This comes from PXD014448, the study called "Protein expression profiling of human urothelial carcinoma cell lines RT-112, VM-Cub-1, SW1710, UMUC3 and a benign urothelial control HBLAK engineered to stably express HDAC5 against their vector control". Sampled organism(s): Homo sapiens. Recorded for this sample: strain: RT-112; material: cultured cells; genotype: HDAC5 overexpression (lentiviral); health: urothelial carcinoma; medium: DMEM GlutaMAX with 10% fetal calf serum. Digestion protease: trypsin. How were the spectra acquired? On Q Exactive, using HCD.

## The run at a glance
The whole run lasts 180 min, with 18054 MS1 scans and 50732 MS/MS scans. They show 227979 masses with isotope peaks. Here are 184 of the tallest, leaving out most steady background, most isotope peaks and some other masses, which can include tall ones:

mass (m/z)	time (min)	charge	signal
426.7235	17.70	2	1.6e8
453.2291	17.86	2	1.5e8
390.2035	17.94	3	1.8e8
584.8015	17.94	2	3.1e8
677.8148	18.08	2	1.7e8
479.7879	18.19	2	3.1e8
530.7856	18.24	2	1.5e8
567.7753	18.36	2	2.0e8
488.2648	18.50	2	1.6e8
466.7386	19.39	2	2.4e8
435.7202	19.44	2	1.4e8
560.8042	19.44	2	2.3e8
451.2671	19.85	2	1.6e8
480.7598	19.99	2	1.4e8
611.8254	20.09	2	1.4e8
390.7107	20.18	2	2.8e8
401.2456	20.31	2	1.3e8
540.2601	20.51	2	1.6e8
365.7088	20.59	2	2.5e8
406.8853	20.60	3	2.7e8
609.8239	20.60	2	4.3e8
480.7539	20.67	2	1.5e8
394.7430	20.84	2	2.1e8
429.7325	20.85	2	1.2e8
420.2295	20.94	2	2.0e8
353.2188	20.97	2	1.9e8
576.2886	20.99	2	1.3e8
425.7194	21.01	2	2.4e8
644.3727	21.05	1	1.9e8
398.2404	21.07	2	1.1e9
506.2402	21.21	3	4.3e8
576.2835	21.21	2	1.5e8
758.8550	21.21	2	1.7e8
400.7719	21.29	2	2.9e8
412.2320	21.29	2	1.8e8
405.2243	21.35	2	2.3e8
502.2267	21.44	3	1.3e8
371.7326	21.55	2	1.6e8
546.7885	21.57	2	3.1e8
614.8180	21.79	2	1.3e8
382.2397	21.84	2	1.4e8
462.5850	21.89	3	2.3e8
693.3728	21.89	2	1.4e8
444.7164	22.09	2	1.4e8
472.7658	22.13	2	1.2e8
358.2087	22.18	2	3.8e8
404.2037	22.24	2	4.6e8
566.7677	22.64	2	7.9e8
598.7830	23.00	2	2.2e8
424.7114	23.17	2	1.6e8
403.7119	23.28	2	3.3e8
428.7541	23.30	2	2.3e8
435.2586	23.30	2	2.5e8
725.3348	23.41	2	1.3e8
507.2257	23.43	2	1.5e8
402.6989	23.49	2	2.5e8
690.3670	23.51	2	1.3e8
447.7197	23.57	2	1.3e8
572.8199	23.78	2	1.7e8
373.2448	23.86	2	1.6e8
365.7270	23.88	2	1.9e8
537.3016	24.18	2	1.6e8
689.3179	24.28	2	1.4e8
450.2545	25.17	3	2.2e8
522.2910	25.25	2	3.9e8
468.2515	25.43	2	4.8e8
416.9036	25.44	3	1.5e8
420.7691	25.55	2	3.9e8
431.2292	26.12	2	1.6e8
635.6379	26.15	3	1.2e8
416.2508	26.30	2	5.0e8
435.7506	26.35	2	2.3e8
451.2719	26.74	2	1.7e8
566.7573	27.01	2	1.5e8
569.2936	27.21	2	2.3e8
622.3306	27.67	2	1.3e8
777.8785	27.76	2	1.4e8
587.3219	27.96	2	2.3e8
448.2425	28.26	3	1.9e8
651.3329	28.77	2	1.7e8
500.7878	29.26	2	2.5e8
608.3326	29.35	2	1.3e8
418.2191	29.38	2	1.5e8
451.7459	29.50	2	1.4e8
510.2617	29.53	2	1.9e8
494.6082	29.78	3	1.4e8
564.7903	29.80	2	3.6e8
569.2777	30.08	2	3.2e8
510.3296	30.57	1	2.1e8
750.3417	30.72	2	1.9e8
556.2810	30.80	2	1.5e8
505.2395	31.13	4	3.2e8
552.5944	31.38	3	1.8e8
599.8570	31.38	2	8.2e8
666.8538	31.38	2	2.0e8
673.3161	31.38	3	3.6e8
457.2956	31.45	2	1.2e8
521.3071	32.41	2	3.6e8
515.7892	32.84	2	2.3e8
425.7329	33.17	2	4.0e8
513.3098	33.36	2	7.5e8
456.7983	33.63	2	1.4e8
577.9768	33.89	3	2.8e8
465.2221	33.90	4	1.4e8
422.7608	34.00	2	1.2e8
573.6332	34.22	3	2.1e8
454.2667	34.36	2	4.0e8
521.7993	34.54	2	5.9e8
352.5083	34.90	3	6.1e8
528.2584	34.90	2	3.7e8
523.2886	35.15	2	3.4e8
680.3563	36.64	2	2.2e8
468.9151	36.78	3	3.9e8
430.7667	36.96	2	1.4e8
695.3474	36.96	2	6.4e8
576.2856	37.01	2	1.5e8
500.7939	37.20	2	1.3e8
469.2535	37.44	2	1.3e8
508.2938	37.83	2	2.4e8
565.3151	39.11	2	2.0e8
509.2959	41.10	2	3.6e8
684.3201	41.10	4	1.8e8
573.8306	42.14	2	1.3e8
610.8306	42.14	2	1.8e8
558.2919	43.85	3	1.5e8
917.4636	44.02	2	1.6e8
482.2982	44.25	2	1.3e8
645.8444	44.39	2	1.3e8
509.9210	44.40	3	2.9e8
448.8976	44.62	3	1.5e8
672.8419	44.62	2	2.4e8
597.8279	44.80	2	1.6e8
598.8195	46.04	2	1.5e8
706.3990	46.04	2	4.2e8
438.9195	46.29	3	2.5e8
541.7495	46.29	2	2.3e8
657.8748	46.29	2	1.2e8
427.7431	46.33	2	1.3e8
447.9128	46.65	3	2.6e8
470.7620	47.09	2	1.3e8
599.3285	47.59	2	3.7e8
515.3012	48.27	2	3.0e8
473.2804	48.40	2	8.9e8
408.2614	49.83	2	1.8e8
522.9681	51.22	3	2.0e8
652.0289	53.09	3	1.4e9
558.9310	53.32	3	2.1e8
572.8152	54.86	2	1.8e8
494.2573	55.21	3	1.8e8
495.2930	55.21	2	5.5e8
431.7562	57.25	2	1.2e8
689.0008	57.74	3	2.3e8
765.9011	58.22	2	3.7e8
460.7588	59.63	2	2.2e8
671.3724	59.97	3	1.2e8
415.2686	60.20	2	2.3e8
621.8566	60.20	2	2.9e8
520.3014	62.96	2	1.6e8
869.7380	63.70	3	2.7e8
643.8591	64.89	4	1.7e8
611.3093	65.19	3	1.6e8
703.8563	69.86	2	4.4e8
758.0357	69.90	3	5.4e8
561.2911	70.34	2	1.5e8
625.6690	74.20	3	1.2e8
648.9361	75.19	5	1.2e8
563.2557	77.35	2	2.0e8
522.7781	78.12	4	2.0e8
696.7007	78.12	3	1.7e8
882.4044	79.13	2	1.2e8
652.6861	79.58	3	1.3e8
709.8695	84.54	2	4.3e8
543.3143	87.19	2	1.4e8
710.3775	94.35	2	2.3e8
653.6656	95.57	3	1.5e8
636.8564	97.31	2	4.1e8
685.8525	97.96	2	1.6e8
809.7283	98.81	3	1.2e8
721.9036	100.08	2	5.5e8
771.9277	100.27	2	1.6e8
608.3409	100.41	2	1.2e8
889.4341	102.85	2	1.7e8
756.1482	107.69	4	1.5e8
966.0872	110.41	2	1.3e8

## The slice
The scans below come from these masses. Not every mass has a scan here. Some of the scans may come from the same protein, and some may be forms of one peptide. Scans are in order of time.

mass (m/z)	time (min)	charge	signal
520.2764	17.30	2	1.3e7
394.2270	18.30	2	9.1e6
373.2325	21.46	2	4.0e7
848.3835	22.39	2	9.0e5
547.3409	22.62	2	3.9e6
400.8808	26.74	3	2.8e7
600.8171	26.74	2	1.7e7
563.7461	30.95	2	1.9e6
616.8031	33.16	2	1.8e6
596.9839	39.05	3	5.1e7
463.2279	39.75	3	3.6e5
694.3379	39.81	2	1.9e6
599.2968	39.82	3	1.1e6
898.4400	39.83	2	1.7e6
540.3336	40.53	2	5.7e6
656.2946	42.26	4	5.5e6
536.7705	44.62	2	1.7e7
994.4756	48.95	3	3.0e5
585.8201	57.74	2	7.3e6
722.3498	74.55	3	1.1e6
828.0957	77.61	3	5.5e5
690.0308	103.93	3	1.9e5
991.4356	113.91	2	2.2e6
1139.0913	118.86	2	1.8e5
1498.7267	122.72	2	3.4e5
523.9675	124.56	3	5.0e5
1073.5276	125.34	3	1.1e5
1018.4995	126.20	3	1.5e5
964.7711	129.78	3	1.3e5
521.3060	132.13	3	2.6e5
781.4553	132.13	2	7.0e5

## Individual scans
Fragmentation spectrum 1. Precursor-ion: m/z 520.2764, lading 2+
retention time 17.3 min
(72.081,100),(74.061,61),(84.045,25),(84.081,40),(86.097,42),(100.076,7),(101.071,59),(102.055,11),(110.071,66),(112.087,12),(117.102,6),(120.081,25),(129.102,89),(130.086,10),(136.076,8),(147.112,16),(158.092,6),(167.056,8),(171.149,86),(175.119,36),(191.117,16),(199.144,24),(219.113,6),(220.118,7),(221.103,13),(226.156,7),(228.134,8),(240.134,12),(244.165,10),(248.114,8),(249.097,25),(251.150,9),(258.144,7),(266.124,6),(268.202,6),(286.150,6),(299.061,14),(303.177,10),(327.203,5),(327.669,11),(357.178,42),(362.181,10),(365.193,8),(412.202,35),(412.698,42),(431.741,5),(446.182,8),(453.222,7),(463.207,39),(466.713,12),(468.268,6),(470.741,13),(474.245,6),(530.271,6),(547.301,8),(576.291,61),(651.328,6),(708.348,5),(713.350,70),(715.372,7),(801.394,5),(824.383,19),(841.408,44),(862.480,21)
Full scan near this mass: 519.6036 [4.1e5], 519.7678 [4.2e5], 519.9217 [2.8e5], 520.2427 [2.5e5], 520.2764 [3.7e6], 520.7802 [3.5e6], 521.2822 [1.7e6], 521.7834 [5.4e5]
Marked peaks:
V immonium: 72.08
a2: 171.15
y5: 713.35
H immonium: 110.07
y4: 576.29
Q immonium: 101.07
y6: 841.41
y6-17^2+: 412.70
L/I immonium: 86.10
y5^2+: 357.18
y3: 463.21
y1: 175.12
Q-17 immonium: 84.05
b2: 199.14
y6-17: 824.38
y7^2+: 470.74
R-17 immonium: 112.09
y2: 303.18
int. HL: 251.15
int. VQ: 228.13
y3-17: 446.18
int. VQH: 365.19
y2-17: 286.15
y1-17: 158.09
int. QH: 266.12
b3: 327.20
Top hit: VVQHLC(+57.02)QR
Reliability: 0.99

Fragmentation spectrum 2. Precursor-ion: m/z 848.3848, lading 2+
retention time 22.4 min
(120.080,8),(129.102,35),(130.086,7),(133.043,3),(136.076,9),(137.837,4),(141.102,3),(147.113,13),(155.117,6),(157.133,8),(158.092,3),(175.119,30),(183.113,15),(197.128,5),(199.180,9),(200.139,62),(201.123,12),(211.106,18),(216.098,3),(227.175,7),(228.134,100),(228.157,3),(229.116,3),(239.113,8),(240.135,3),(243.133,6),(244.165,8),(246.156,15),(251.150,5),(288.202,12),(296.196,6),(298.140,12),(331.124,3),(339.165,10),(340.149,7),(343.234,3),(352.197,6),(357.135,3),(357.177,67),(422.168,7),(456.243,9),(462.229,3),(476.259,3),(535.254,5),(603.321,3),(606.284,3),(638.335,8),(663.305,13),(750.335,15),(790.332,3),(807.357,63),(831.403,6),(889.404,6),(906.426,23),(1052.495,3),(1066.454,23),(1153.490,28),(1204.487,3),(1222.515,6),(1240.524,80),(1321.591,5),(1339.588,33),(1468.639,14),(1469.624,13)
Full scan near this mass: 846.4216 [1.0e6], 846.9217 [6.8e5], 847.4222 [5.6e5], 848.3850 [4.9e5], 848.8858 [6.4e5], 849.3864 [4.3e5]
Marked peaks:
b2: 228.13
y13: 1240.52
b3: 357.18
y9: 807.36
a2: 200.14
y14: 1339.59
y1: 175.12
y12: 1153.49
y10: 906.43
y11: 1066.45
b2-17: 211.11
y2: 246.16
y8: 750.34
y15: 1468.64
y7: 663.31
int. EV-28: 201.12
b3-18: 339.17
b4: 456.24
b3-17: 340.15
int. LE: 243.13
y13-18: 1222.52
b8: 889.40
y4: 462.23
C(cam) immonium: 133.04
y1-17: 158.09
y6: 606.28
int. EV: 229.12
b7: 790.33
Top hit: NLEVSSC(+57.02)VGSGGSSEAR
Reliability: 0.99

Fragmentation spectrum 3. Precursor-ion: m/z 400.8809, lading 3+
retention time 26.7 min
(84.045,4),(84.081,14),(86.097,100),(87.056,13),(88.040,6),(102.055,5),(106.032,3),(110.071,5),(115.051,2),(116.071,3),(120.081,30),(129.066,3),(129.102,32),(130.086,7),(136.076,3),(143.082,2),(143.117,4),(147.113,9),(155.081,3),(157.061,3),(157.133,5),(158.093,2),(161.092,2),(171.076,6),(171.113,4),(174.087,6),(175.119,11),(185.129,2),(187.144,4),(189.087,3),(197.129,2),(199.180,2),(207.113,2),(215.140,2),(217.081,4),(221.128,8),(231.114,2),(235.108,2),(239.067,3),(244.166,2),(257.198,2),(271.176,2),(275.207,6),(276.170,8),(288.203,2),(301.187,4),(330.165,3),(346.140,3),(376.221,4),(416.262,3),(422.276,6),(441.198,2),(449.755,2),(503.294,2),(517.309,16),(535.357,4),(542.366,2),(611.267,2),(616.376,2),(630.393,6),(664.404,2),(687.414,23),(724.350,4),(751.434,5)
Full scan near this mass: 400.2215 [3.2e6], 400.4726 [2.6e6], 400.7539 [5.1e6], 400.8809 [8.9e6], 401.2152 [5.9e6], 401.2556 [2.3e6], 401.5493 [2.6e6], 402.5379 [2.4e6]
Marked peaks:
L/I immonium: 86.10
y1-18: 129.10
F immonium: 120.08
K-17 immonium: 84.08
a1: 87.06
y1: 147.11
int. FK: 276.17
y1-17: 130.09
y2: 275.21
y3: 422.28
int. ST-18: 171.08
a2: 174.09
y6: 751.43
E immonium: 102.06
E-18 immonium: 84.05
y4: 535.36
y6^2+: 376.22
int. SE: 217.08
int. ST: 189.09
int. SEI: 330.17
int. ST-28: 161.09
int. FS: 235.11
int. FS-28: 207.11
y5: 664.40
y2-18: 257.20
y7^2+: 449.76
Top hit: NSTFSEIFKK
Reliability: 0.99

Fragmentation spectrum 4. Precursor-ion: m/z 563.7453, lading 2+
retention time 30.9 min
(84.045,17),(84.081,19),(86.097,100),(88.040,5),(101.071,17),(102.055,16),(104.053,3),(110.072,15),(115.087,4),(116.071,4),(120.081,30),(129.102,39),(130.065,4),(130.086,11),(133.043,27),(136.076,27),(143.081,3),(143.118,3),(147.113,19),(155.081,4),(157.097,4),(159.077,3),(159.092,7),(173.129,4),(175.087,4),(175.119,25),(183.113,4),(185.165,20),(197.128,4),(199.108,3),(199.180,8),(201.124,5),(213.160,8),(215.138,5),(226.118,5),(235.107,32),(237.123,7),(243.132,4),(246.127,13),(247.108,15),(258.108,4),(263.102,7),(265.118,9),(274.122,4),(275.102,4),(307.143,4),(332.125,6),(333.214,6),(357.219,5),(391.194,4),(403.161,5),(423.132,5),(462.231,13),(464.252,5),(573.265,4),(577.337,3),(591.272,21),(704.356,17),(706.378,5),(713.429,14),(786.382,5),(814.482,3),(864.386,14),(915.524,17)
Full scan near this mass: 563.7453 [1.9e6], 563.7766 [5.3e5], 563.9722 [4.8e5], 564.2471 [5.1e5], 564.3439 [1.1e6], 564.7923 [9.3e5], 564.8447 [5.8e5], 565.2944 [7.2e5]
Marked peaks:
L/I immonium: 86.10
a2: 235.11
F immonium: 120.08
C(cam) immonium: 133.04
y1: 175.12
y5: 591.27
y6: 704.36
E-18 immonium: 84.05
E immonium: 102.06
y7: 864.39
y4: 462.23
b2: 263.10
b3: 423.13
a1: 88.04
int. C(+57.02)IE: 403.16
y5-18: 573.27
y3: 391.19
Top hit: DFC(+57.02)IEASER
Reliability: 0.99

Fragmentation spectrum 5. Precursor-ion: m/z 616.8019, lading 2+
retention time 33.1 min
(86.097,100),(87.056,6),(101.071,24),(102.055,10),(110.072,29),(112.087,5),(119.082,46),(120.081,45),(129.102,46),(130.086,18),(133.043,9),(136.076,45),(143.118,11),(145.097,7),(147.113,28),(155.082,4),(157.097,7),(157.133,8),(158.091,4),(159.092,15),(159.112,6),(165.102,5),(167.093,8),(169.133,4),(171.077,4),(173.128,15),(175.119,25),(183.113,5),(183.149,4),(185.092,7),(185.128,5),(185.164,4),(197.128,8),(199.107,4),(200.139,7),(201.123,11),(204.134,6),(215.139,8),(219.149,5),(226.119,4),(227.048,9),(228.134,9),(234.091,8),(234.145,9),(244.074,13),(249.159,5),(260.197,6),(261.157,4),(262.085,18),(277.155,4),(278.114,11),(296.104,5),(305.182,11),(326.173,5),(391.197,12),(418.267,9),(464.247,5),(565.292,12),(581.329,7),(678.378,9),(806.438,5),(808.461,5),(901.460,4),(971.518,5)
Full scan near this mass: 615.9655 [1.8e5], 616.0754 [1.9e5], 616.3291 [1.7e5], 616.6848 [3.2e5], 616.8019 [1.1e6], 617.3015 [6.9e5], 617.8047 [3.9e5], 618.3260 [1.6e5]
Marked peaks:
L/I immonium: 86.10
y1-18: 129.10
Y immonium: 136.08
y1: 147.11
y1-17: 130.09
b2: 262.09
b2-18: 244.07
int. YNI: 391.20
y3: 305.18
C(cam) immonium: 133.04
y2: 234.15
y4: 418.27
a2: 234.09
y5: 581.33
N immonium: 87.06
y8: 971.52
y7: 808.46
Top hit: TC(+57.02)YNIYLASK
Reliability: 0.99

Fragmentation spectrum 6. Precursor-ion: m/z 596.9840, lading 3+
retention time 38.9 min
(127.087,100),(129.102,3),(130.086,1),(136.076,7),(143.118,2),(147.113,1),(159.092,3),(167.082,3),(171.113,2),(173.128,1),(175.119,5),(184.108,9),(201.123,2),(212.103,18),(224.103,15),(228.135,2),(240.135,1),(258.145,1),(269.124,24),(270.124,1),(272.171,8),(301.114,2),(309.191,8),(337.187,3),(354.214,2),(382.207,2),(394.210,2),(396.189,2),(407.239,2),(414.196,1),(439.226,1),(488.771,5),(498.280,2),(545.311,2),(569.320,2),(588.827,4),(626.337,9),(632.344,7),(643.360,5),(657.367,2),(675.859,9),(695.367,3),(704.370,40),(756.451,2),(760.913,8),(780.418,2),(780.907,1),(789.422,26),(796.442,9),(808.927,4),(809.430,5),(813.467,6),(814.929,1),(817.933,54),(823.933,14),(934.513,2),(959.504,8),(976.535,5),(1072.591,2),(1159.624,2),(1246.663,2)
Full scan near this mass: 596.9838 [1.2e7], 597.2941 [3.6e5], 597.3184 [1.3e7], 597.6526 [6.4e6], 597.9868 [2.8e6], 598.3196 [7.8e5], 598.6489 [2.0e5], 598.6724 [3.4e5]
Marked peaks:
y10^2+: 704.37
y12^2+: 789.42
b3: 269.12
b2: 212.10
a2: 184.11
y11^2+: 760.91
Y immonium: 136.08
y1: 175.12
W immonium: 159.09
y10-18^2+: 695.37
a4: 354.21
y12-18^2+: 780.42
b4: 382.21
y12-17^2+: 780.91
Top hit: NPGLWLE(+57.02)SVRLEYR
Reliability: 0.20
Alternative assignments: NPGLWLESVRLE(+57.02)YR (prob. 0.20); other (prob. 0.60)
The doubt is over which residue is modified.

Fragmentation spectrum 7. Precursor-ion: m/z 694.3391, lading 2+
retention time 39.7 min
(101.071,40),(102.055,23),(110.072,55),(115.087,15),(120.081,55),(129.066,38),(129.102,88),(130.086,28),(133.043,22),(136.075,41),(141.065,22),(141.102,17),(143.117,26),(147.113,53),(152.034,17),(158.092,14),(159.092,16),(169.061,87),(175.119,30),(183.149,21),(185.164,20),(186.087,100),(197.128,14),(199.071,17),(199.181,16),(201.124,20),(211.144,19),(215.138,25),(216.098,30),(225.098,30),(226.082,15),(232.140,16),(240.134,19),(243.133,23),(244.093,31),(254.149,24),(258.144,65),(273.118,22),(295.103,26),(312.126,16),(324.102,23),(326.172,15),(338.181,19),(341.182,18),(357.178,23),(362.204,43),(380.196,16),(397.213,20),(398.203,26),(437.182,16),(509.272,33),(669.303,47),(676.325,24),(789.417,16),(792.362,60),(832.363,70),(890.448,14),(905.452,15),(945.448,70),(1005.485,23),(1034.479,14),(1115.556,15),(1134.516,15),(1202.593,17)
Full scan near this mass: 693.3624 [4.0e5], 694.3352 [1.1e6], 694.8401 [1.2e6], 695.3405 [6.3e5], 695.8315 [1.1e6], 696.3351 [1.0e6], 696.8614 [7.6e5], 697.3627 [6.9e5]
Marked peaks:
b2: 186.09
y1-18: 129.10
b2-17: 169.06
y6: 832.36
y7: 945.45
y2-17: 258.14
F immonium: 120.08
y1: 147.11
y5: 669.30
y3: 362.20
Y immonium: 136.08
Q immonium: 101.07
y4: 509.27
int. QS: 216.10
y1-17: 130.09
int. YC(+57.02): 324.10
b3: 273.12
C(cam) immonium: 133.04
y10: 1202.59
int. IYC(+57.02): 437.18
b4-18: 312.13
y9: 1115.56
a2: 158.09
Top hit: GQSGIIYC(+57.02)FSQK
Reliability: 0.99

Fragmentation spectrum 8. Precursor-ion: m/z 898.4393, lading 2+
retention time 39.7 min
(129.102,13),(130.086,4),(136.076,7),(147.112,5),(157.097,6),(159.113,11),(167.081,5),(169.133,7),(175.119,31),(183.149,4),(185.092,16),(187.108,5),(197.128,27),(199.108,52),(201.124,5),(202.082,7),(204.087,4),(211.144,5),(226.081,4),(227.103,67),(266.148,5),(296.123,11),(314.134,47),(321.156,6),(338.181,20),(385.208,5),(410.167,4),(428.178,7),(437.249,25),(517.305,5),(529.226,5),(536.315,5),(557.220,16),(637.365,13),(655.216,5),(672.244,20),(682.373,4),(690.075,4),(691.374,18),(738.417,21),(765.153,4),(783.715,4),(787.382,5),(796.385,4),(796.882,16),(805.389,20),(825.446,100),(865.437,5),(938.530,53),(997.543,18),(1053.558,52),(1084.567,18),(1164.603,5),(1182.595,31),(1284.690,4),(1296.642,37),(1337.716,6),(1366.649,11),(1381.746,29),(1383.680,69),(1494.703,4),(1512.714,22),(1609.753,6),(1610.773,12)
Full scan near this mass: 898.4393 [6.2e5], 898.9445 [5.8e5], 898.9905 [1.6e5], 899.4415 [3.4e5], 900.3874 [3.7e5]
Marked peaks:
y7: 825.45
y12: 1383.68
int. PE: 227.10
y8: 938.53
int. PE-28: 199.11
y9: 1053.56
int. SPE: 314.13
y11: 1296.64
y10: 1182.60
y1: 175.12
y3: 437.25
y13: 1512.71
y6: 738.42
y14^2+: 805.39
y2: 338.18
int. PESNED: 672.24
int. PESNE: 557.22
y14-17^2+: 796.88
int. SP: 185.09
y5: 637.37
a2: 159.11
int. SPE-18: 296.12
y12-17: 1366.65
int. SN: 202.08
Y immonium: 136.08
int. PESN: 428.18
y2-17: 321.16
int. SP-28: 157.10
y4: 536.32
b3-18: 266.15
int. IS: 201.12
b2: 187.11
int. SP-18: 167.08
y14-18^2+: 796.39
y13-18: 1494.70
Top hit: VSPESNEDISTTVVYR
Reliability: 0.99

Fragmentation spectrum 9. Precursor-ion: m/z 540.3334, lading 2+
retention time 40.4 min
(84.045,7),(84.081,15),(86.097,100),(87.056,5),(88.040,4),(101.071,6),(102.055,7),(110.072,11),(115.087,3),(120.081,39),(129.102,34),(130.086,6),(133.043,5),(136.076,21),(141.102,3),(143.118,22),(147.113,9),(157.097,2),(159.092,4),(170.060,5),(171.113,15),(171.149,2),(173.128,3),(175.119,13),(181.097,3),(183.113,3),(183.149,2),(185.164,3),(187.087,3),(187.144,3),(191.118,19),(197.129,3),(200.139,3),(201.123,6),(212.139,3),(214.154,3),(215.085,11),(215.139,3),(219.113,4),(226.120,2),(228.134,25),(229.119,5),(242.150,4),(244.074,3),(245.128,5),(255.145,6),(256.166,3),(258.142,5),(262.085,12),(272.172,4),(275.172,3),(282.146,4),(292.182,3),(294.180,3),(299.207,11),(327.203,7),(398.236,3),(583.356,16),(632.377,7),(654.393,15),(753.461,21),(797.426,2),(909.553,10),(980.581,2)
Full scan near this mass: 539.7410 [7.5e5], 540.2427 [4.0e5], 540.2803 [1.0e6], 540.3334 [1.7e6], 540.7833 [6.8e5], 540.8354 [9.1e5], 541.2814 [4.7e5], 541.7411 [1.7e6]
Marked peaks:
L/I immonium: 86.10
int. GV-28: 129.10
b3: 228.13
a2: 143.12
y7: 753.46
y5: 583.36
b2: 171.11
y6: 654.39
y1: 175.12
a4: 299.21
y9: 909.55
b4: 327.20
y2-17: 255.15
y2: 272.17
int. GVV: 256.17
int. TL-28: 187.14
y5^2+: 292.18
a3: 200.14
int. TL: 215.14
int. TL-18: 197.13
int. GV: 157.10
y10: 980.58
Top hit: VAGVVAPTLPR
Reliability: 0.99

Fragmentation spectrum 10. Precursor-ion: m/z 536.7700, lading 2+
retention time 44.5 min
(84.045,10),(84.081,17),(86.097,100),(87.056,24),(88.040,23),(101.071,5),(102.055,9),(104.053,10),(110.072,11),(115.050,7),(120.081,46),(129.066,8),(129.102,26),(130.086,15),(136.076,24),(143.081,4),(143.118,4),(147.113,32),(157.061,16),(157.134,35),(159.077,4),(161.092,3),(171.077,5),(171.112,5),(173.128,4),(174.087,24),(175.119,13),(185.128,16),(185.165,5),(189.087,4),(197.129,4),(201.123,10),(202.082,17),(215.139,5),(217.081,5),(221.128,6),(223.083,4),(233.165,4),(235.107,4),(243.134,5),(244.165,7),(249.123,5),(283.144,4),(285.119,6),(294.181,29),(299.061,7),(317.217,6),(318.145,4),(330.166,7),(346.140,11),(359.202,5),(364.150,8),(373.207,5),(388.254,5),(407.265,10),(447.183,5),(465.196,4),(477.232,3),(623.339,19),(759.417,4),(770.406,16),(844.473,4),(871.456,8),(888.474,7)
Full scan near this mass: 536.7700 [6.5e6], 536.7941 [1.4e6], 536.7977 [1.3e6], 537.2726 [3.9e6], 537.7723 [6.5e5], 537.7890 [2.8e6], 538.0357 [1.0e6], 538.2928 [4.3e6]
Relative to scan 3, this peptide measures about 128.10 Da lighter. Shared peaks include that scan's y1. Shifted by that mass: that scan's y3 to 294.18 (y2 here), y4 to 407.27 (y3 here), y6 to 623.34 (y5 here).
Marked peaks:
L/I immonium: 86.10
F immonium: 120.08
y1: 147.11
y2: 294.18
y1-18: 129.10
a1: 87.06
a2: 174.09
y5: 623.34
b2: 202.08
K-17 immonium: 84.08
y6: 770.41
y1-17: 130.09
int. FSE-18: 346.14
y3: 407.27
E-18 immonium: 84.05
E immonium: 102.06
y7: 871.46
int. FSE: 364.15
int. SEI: 330.17
int. TF-28: 221.13
b3-18: 285.12
int. ST-18: 171.08
int. EI-28: 215.14
int. TF: 249.12
int. SE: 217.08
int. EI: 243.13
int. TFSE: 465.20
int. ST: 189.09
int. FS: 235.11
int. ST-28: 161.09
int. FSEI: 477.23
Top hit: NSTFSEIFK
Reliability: 0.99

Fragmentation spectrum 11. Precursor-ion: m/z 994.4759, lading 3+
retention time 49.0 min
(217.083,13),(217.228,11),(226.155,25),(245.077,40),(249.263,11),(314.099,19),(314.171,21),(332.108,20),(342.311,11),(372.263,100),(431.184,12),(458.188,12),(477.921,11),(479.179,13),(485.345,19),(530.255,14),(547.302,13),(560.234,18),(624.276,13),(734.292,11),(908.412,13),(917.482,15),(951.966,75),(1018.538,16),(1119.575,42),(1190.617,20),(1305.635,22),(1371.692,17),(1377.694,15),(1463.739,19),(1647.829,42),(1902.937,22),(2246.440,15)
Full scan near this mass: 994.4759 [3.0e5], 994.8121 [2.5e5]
Marked peaks:
y3: 372.26
y19^2+: 951.97
y10: 1119.58
y16: 1647.83
int. DE: 245.08
int. PK: 226.16
y19: 1902.94
y12: 1305.64
b3: 314.17
y11: 1190.62
int. DES: 332.11
y4: 485.35
int. DES-18: 314.10
y14: 1463.74
y9: 1018.54
y8: 917.48
b5: 530.26
int. DESF: 479.18
int. ES: 217.08
int. PSSAD: 458.19
Top hit: VVDESFVDTSPTGPSSADATTSSEELPKK
Reliability: 0.90

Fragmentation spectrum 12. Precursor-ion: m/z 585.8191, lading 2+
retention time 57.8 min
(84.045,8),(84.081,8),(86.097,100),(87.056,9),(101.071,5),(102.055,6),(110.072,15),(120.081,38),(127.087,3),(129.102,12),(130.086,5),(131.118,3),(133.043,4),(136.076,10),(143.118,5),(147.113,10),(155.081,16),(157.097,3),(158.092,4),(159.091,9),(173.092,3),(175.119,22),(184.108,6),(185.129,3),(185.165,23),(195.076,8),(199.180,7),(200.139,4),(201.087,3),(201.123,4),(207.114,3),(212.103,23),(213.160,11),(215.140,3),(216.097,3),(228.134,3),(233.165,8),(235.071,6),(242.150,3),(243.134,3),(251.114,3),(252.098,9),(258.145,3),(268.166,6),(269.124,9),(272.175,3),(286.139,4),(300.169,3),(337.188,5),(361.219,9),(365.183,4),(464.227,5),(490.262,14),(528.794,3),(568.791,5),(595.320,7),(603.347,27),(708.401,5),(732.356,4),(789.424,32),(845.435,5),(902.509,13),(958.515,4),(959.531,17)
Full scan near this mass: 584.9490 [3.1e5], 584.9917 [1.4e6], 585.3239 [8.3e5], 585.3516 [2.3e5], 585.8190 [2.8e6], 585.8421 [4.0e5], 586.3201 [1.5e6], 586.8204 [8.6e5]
Marked peaks:
L/I immonium: 86.10
y6: 789.42
y5: 603.35
b2: 212.10
y1: 175.12
y8: 959.53
int. PG: 155.08
y4: 490.26
y7: 902.51
W immonium: 159.09
b3: 269.12
a1: 87.06
b3-17: 252.10
y3: 361.22
E-18 immonium: 84.05
b2-17: 195.08
int. PGL: 268.17
E immonium: 102.06
a2: 184.11
b4-17: 365.18
y1-17: 158.09
int. LE: 243.13
int. PG-28: 127.09
y9^2+: 528.79
int. LW-28: 272.18
b3-18: 251.11
int. LE-28: 215.14
int. LW: 300.17
Top hit: NPGLWLESVR
Reliability: 0.99

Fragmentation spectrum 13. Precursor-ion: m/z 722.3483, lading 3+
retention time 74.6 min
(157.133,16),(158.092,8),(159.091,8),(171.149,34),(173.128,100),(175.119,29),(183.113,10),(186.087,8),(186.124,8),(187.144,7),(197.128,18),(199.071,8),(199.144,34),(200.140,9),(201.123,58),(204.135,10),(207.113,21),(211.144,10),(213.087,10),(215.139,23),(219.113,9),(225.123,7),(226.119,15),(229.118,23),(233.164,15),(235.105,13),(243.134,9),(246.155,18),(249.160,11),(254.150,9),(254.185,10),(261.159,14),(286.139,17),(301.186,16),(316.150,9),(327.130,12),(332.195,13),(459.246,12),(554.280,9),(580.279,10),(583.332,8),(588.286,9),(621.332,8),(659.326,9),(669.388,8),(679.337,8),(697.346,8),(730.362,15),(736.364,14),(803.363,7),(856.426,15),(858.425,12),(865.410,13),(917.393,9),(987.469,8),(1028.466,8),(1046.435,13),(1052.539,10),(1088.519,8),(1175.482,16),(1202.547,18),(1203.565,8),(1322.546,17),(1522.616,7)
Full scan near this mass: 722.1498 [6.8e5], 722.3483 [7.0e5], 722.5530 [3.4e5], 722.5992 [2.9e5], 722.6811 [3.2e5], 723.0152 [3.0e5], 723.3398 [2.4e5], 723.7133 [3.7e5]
Marked peaks:
b2: 199.14
a2: 171.15
y1: 175.12
y10: 1202.55
y6: 730.36
int. LFA: 332.20
y7: 858.43
y3: 459.25
y4: 588.29
y5: 659.33
y8: 987.47
y1-17: 158.09
y9: 1088.52
y12: 1522.62
Top hit: VVLFALC(+57.02)C(+57.02)NTEQAAEHFR
Reliability: 0.99

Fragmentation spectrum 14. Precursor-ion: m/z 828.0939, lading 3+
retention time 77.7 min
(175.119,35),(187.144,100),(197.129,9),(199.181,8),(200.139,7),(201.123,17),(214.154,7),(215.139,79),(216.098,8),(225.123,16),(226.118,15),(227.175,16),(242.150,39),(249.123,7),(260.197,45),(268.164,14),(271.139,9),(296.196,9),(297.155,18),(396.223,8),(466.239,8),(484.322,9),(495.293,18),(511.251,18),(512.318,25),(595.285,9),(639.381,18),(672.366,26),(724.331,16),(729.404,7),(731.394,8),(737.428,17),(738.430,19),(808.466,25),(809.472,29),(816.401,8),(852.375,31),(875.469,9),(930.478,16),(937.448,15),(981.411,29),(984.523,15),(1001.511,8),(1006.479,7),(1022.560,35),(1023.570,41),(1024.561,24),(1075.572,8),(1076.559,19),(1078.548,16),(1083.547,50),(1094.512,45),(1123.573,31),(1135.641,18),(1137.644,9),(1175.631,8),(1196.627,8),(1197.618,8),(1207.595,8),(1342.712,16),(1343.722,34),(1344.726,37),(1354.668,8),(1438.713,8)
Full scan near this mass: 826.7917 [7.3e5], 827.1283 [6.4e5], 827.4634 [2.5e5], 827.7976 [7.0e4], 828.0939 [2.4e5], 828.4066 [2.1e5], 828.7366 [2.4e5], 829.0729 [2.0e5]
Marked peaks:
y3^2+: 187.14
b2: 215.14
y9: 1083.55
y2: 260.20
b11: 1123.57
y5: 639.38
b2-18: 197.13
Top hit: TLITVAHTDGNYLGNSWHEILK
Reliability: 0.90

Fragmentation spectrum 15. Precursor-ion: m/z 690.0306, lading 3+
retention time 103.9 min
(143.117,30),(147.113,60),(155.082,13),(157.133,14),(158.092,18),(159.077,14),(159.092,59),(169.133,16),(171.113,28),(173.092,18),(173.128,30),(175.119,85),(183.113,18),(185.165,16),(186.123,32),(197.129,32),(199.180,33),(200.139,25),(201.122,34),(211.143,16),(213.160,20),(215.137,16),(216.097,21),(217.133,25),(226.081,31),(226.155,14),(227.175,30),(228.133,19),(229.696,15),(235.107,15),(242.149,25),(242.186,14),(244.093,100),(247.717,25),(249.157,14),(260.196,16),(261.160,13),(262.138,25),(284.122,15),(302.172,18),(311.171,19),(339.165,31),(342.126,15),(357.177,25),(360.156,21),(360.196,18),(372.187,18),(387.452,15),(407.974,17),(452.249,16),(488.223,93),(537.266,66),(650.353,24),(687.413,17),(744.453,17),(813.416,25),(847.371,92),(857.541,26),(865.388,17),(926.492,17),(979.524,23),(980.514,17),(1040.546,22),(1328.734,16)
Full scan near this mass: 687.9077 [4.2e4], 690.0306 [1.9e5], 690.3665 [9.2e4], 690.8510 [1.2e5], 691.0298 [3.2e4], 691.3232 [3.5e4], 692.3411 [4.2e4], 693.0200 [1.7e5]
Marked peaks: nothing assigned
Top hit: no confident match

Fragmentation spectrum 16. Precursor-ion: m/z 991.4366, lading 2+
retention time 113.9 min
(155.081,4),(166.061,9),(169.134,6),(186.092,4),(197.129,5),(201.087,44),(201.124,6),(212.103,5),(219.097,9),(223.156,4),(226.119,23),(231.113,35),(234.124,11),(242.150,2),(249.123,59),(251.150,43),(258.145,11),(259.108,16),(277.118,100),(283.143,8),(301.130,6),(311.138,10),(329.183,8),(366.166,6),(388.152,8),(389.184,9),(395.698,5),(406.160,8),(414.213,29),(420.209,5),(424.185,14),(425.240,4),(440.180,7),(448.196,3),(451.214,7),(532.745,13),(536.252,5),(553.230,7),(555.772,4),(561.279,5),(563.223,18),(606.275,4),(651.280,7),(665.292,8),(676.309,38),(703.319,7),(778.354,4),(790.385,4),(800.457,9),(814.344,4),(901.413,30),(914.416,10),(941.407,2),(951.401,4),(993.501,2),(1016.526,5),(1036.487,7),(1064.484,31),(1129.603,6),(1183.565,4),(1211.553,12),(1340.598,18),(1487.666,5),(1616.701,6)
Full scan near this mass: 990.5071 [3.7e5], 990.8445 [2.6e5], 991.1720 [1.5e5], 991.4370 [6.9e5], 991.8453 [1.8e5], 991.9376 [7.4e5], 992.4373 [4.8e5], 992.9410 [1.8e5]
Marked peaks:
y2-18: 201.09
b2: 251.15
b5: 676.31
b8: 1064.48
b7: 901.41
b3: 414.21
b10: 1340.60
int. HYFD: 563.22
int. FEF: 424.19
b8^2+: 532.75
b9: 1211.55
y2: 219.10
int. PQY: 389.18
int. PQYFE: 665.29
int. EFE: 406.16
int. EFE-18: 388.15
a8: 1036.49
int. YFE: 440.18
b7^2+: 451.21
int. FEFE: 553.23
b12: 1616.70
y3: 366.17
b4: 561.28
int. PQYF: 536.25
b11: 1487.67
a2: 223.16
b9^2+: 606.28
int. HYF: 448.20
Top hit: IHYFDPQYFEFEFEA
Reliability: 0.99

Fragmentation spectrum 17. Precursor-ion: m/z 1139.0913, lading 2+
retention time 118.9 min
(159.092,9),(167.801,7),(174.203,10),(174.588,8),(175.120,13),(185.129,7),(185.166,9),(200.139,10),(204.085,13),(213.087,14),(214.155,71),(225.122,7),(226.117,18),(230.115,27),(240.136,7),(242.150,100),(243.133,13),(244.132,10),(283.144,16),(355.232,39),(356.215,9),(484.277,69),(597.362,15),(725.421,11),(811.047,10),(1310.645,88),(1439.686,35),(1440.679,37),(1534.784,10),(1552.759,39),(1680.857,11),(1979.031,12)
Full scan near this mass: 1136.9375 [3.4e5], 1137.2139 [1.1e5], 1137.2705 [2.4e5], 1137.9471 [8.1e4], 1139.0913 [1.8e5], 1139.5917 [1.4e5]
Marked peaks: nothing assigned
Top hit: not identified

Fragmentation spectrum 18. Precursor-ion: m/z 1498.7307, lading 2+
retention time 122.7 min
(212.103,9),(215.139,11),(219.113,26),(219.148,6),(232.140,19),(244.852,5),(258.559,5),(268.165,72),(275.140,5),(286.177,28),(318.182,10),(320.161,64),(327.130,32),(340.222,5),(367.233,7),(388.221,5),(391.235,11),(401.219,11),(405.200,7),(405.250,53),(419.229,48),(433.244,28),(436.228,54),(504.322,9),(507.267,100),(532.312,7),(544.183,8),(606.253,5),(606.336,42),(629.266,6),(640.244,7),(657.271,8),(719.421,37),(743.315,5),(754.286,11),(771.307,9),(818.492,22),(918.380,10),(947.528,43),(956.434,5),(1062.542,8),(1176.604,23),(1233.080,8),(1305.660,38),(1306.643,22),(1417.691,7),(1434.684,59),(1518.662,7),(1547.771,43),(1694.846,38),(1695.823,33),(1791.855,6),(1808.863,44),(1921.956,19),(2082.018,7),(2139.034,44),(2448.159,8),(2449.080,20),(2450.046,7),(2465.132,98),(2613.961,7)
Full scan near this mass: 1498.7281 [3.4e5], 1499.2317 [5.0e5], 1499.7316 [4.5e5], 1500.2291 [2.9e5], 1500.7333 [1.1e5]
Marked peaks:
y5: 507.27
y22: 2465.13
b3-18: 268.17
int. TAF: 320.16
y13: 1434.68
y4: 436.23
a4: 405.25
int. TAFV: 419.23
y19: 2139.03
y16: 1808.86
y9: 947.53
y14: 1547.77
y6: 606.34
y12: 1305.66
y15: 1694.85
y7: 719.42
int. PND: 327.13
b4: 433.24
b3: 286.18
int. AF: 219.11
y11: 1176.60
y8: 818.49
y2: 232.14
y17: 1921.96
b2: 215.14
int. AFV: 318.18
a5: 504.32
int. PN: 212.10
y10: 1062.54
y22^2+: 1233.08
int. PNDGC(+57.02): 544.18
int. PNDGC(+57.02)L: 657.27
y18: 2082.02
b5: 532.31
y16-17: 1791.86
Top hit: ITAFVPNDGC(+57.02)LNFIEENDEVLVAGFGR
Reliability: 0.99

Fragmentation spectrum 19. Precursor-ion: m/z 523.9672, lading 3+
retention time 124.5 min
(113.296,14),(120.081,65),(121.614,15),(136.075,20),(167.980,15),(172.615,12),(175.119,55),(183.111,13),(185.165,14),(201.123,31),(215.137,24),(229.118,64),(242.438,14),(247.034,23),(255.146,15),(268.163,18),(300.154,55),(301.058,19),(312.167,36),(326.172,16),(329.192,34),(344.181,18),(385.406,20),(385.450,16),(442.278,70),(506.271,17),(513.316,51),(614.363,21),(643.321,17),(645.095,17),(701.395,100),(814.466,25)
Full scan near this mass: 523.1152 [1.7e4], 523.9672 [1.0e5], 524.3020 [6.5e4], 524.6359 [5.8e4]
Marked peaks:
y7: 701.40
y4: 442.28
b2: 229.12
y1: 175.12
b3: 300.15
y5: 513.32
y3-17: 312.17
y3: 329.19
a2: 201.12
y8: 814.47
int. LT: 215.14
y6: 614.36
int. LTE: 344.18
int. LGP: 268.16
b6: 643.32
int. LTE-18: 326.17
y2-17: 255.15
Top hit: LDALTELLSTALGPR
Reliability: 0.99

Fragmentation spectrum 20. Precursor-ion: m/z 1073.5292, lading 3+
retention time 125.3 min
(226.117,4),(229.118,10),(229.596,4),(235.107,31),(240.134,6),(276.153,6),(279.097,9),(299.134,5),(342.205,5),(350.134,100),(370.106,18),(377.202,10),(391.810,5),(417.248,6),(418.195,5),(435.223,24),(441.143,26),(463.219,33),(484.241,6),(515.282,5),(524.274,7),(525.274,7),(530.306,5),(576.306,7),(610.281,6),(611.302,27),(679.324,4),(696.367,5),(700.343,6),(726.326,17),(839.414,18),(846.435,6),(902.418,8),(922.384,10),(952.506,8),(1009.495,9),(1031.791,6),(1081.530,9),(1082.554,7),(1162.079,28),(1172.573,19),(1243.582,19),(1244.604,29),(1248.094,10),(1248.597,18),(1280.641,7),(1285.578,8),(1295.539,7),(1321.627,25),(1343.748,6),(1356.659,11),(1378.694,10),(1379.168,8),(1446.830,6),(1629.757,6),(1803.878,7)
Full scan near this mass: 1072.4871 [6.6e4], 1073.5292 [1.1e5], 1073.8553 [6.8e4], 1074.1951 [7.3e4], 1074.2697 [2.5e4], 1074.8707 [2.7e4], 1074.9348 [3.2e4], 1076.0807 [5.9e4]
Marked peaks:
b3: 350.13
b4: 463.22
b2: 235.11
y10: 1244.60
y20^2+: 1162.08
y5: 611.30
y23^2+: 1321.63
a4: 435.22
y7: 839.41
y22^2+ isotope: 1248.60
y6: 726.33
y22^2+: 1248.09
y3: 377.20
int. DI: 229.12
int. YD: 279.10
y9: 1081.53
y8: 952.51
b5: 576.31
y4 isotope: 525.27
y4: 524.27
y2: 276.15
b13-18^2+: 700.34
int. DIL: 342.21
Top hit: AYDILFGDTPRPAQAEDLYEILDSFTEK picked at isotope +1
Reliability: 0.99

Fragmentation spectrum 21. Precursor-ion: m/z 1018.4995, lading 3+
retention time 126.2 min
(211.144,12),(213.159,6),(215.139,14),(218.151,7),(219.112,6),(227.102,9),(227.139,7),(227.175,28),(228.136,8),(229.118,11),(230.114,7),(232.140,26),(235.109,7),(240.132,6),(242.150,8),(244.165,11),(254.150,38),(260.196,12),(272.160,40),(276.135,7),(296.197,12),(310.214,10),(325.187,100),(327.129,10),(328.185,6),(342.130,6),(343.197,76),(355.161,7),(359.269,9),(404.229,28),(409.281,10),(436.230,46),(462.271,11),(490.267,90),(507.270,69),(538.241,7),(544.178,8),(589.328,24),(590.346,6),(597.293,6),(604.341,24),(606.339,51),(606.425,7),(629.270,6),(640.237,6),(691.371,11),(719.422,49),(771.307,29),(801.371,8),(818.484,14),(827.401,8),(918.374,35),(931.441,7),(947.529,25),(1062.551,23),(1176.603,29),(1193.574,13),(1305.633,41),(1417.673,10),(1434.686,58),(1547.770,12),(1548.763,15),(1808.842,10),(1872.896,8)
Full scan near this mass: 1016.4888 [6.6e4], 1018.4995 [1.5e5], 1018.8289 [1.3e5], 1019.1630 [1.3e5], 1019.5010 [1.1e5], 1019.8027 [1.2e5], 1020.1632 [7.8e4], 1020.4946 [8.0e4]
Relative to scan 18, the neutral mass is about 57.03 Da heavier. Recurring here: scan 18's y7, y8, y9, y10, y11, y12, y13 and y14. Moved by the same mass: that scan's b3 to 343.20, b4 to 490.27, b5 to 589.33.
Marked peaks:
b3-18: 325.19
b4: 490.27
b3: 343.20
y5: 507.27
y13: 1434.69
y6: 606.34
y7: 719.42
y4: 436.23
y12: 1305.63
b2: 272.16
b2-18: 254.15
y11: 1176.60
y2: 232.14
y9: 947.53
b5: 589.33
y10: 1062.55
y14 isotope: 1548.76
y8: 818.48
y14: 1547.77
a4: 462.27
a2: 244.17
int. EV: 229.12
y13-17: 1417.67
int. PND: 327.13
int. PNDGC(+57.02): 544.18
int. LN: 228.14
int. AGF: 276.14
int. AF: 219.11
int. VL: 213.16
Top hit: (+57.02)-ITAFVPNDGC(+57.02)LNFIEENDEVLVAGFGR
Reliability: 0.75
Alternative assignments: other (prob. 0.25)

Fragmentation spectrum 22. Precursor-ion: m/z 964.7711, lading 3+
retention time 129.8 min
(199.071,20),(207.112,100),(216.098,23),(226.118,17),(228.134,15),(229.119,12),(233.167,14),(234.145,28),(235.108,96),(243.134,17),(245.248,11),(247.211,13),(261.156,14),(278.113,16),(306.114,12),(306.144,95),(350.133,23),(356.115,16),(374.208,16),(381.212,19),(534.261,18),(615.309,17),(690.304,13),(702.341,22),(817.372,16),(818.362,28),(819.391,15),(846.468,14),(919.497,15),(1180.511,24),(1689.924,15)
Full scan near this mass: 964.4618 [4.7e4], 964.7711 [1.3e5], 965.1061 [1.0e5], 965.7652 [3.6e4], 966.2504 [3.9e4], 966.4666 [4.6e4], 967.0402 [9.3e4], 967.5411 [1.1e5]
Marked peaks:
a2: 207.11
b2: 235.11
b3: 306.14
y2: 234.15
y10: 1180.51
int. FDS: 350.13
y6: 702.34
y3: 381.21
int. LE: 243.13
y5: 615.31
y7: 817.37
Top hit: SFAFPSFLEEDVVDGADTFDSSFFSK picked at isotope +1
Reliability: 0.90

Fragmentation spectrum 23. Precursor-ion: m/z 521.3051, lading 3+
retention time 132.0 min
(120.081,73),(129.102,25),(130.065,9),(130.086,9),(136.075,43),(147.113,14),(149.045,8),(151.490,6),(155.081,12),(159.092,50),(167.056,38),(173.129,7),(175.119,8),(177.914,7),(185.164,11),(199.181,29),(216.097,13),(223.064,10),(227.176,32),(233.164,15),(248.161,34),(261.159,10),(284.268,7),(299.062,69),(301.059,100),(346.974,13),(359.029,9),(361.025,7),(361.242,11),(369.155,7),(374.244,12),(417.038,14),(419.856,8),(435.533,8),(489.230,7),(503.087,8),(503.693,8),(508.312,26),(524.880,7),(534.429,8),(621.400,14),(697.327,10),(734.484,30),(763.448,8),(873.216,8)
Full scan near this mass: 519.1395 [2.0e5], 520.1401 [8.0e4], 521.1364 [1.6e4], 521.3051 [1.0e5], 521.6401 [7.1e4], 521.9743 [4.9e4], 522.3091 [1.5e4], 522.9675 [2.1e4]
Marked peaks:
F immonium: 120.08
W immonium: 159.09
y2: 248.16
y6: 734.48
y4: 508.31
y1-18: 129.10
y1: 147.11
y5: 621.40
int. LLF: 374.24
y3: 361.24
b6-18: 697.33
y1-17: 130.09
b3-18: 369.16
Top hit: EAWTNLLLLFLTK
Reliability: 0.99

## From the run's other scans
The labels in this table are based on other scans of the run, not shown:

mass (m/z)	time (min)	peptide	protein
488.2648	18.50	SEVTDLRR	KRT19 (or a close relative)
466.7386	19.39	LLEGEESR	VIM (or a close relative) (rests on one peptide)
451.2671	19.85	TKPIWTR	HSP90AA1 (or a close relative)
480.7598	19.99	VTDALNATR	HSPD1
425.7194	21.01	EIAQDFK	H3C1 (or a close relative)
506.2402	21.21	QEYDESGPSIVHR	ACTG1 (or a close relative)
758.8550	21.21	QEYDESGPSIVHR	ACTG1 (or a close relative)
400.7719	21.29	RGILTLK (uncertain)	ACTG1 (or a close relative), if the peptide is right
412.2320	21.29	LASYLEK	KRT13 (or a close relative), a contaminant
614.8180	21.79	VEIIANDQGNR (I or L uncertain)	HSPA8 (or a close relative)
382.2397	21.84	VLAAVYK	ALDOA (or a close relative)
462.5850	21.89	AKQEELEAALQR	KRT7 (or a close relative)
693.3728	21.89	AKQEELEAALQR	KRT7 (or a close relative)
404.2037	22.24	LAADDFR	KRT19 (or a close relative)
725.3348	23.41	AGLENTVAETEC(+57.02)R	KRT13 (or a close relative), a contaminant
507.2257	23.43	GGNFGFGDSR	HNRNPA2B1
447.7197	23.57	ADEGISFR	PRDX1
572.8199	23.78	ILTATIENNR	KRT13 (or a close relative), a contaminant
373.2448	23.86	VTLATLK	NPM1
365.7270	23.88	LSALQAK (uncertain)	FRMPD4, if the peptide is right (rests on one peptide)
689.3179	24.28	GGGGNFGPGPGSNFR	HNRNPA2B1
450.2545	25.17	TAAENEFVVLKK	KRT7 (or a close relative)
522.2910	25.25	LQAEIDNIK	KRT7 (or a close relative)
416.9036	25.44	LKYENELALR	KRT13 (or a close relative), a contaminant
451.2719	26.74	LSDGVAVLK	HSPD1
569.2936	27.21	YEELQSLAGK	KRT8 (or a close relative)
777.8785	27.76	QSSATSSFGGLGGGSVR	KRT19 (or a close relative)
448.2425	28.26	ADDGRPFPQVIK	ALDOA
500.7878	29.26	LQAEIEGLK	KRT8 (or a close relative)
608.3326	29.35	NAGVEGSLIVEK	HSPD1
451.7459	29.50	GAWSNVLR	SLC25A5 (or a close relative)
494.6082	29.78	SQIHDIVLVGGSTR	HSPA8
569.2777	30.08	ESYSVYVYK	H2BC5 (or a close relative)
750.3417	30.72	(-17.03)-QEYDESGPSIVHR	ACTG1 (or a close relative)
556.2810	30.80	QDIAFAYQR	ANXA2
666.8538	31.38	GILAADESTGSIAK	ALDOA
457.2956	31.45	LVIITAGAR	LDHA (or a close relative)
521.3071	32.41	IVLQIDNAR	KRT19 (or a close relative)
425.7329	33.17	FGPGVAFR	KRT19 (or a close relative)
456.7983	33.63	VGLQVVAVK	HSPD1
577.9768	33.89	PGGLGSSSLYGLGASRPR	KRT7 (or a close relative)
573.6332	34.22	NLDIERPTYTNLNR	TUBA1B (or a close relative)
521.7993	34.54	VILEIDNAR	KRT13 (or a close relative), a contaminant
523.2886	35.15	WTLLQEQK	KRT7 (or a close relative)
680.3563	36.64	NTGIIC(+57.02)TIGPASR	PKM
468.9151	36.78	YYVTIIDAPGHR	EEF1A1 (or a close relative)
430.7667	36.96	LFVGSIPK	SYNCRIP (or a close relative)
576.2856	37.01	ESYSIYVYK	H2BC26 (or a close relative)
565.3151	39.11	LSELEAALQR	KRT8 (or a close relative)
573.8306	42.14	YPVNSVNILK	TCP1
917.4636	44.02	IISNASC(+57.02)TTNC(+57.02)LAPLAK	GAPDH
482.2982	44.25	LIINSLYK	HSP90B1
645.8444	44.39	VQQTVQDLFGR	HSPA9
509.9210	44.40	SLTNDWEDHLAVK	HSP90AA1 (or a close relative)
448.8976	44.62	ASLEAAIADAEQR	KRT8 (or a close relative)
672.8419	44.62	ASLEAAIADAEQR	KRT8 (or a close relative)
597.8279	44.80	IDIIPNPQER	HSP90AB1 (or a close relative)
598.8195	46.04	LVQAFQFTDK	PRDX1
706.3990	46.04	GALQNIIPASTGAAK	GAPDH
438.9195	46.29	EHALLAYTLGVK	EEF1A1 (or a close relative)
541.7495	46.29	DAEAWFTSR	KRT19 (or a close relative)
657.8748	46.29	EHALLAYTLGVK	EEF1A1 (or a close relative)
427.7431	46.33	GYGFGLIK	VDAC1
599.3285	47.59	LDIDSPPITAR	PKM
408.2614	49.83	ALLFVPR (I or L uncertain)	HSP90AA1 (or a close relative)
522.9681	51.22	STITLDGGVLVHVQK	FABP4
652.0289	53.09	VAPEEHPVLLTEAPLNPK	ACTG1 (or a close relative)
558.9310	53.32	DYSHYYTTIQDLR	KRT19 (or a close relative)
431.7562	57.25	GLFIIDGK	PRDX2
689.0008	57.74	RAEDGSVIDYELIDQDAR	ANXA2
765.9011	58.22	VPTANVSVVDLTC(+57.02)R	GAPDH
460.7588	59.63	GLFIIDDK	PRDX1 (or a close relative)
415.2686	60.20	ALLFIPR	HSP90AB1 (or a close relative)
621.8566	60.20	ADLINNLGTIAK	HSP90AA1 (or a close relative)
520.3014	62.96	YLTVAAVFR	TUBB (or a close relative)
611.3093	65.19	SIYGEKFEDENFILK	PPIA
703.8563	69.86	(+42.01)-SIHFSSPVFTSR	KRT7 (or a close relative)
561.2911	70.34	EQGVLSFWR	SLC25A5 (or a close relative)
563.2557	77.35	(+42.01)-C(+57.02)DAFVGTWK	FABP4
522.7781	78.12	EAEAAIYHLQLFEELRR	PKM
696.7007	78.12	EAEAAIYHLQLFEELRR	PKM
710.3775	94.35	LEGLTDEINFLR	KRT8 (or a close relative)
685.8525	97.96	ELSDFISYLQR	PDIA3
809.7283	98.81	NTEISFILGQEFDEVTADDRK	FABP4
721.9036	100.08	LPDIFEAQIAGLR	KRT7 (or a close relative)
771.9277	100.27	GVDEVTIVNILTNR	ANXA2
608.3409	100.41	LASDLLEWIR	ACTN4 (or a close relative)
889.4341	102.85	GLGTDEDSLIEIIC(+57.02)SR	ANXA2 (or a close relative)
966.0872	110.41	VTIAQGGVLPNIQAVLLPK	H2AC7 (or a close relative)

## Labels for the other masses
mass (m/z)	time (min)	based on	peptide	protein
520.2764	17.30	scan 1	VVQHLC(+57.02)QR	THEM6
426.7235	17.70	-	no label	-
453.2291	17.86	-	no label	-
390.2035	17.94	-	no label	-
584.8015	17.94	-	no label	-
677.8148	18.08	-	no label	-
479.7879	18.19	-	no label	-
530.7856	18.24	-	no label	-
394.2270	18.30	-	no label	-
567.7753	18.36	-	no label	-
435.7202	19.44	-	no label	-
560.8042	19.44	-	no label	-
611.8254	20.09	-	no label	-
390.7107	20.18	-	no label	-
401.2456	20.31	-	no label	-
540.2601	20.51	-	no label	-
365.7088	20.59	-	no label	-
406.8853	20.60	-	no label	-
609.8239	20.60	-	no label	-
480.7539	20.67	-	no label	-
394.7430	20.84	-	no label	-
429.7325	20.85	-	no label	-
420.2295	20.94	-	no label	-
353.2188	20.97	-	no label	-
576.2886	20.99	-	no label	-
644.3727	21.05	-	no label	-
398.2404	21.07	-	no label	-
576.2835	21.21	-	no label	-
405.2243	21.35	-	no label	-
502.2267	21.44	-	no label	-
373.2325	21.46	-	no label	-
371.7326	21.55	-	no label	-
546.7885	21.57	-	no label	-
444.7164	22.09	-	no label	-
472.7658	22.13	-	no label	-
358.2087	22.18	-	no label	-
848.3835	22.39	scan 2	NLEVSSC(+57.02)VGSGGSSEAR	TNKS1BP1
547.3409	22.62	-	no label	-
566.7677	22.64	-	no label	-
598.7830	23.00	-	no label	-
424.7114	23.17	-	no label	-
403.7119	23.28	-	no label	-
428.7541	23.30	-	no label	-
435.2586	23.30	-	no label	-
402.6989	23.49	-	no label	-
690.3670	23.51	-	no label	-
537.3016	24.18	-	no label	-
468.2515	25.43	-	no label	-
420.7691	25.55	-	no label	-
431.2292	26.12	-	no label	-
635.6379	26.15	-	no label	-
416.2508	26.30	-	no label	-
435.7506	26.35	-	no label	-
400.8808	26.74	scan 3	NSTFSEIFKK	TKT
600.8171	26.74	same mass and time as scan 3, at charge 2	NSTFSEIFKK	TKT
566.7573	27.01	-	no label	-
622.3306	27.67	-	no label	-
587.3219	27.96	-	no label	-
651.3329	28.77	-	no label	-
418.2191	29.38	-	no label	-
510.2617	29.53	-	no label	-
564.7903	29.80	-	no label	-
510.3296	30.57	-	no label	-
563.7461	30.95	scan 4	DFC(+57.02)IEASER	TNKS1BP1
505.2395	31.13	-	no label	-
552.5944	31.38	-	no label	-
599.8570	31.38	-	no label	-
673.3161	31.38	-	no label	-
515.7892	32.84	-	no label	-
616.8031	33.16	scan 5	TC(+57.02)YNIYLASK	ARFGEF1 (or a close relative)
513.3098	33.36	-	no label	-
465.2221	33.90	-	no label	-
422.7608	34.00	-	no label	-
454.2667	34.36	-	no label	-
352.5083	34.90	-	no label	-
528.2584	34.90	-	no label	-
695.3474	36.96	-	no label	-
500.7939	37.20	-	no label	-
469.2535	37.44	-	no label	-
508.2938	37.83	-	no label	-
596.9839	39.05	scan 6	NPGLWLE(+57.02)SVRLEYR (only a guess)	PRPF6, if the peptide is right
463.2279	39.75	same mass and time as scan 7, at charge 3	GQSGIIYC(+57.02)FSQK	RECQL
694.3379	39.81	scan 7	GQSGIIYC(+57.02)FSQK	RECQL
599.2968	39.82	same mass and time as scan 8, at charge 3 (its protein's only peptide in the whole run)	VSPESNEDISTTVVYR	GLS (rests on one peptide)
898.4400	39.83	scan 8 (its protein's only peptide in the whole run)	VSPESNEDISTTVVYR	GLS (rests on one peptide)
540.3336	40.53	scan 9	VAGVVAPTLPR	RECQL
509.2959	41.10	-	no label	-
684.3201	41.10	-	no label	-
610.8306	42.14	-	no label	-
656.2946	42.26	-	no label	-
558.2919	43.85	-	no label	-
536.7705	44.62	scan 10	NSTFSEIFK	TKT
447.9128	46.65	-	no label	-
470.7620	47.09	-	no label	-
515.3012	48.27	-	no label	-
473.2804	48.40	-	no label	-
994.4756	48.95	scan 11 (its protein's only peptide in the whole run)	VVDESFVDTSPTGPSSADATTSSEELPKK	POLR3H (rests on one peptide)
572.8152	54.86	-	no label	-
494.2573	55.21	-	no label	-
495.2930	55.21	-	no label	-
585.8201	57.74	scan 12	NPGLWLESVR	PRPF6
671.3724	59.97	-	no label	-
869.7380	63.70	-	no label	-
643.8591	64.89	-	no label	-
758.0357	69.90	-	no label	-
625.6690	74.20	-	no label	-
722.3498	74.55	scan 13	VVLFALC(+57.02)C(+57.02)NTEQAAEHFR	POGZ
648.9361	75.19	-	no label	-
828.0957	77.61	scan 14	TLITVAHTDGNYLGNSWHEILK	ARFGEF1 (or a close relative)
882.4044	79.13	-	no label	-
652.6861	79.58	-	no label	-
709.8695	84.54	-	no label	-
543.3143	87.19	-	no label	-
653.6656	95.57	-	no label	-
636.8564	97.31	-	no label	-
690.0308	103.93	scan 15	no label	-
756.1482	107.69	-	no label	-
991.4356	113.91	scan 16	IHYFDPQYFEFEFEA	EIF3I
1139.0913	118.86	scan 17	no label	-
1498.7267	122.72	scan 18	ITAFVPNDGC(+57.02)LNFIEENDEVLVAGFGR	RPS23
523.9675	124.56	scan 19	LDALTELLSTALGPR	KCNN4
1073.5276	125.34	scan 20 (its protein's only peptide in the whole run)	AYDILFGDTPRPAQAEDLYEILDSFTEK picked at isotope +1	SH3YL1 (rests on one peptide)
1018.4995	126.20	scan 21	(+57.02)-ITAFVPNDGC(+57.02)LNFIEENDEVLVAGFGR (uncertain)	RPS23, if the peptide is right
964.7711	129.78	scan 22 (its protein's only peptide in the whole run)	SFAFPSFLEEDVVDGADTFDSSFFSK picked at isotope +1	RHBDF2 (rests on one peptide)
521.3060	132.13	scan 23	EAWTNLLLLFLTK	ARFGEF1
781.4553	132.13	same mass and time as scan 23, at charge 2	EAWTNLLLLFLTK	ARFGEF1

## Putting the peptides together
- Scans 2 and 4: 2 peptides of 182 kDa tankyrase-1-binding protein (TNKS1BP1, Q9C0C2). These scans cover residues 1112-1120 and 1169-1185 of its 1729 residues.
- Scans 3 and 10: 2 peptides of Transketolase (TKT, P29401). These scans cover residues 344-353 of its 623 residues.
- Scans 5, 14 and 23: 3 peptides of Brefeldin A-inhibited guanine nucleotide-exchange protein 1 (ARFGEF1, Q9Y6D6). These scans cover residues 177-186, 1028-1049 and 1775-1787 of its 1849 residues. 2 of the peptides could also come from a close relative.
- Scans 7 and 9: 2 peptides of ATP-dependent DNA helicase Q1 (RECQL, P46063). These scans cover residues 314-325 and 529-539 of its 649 residues.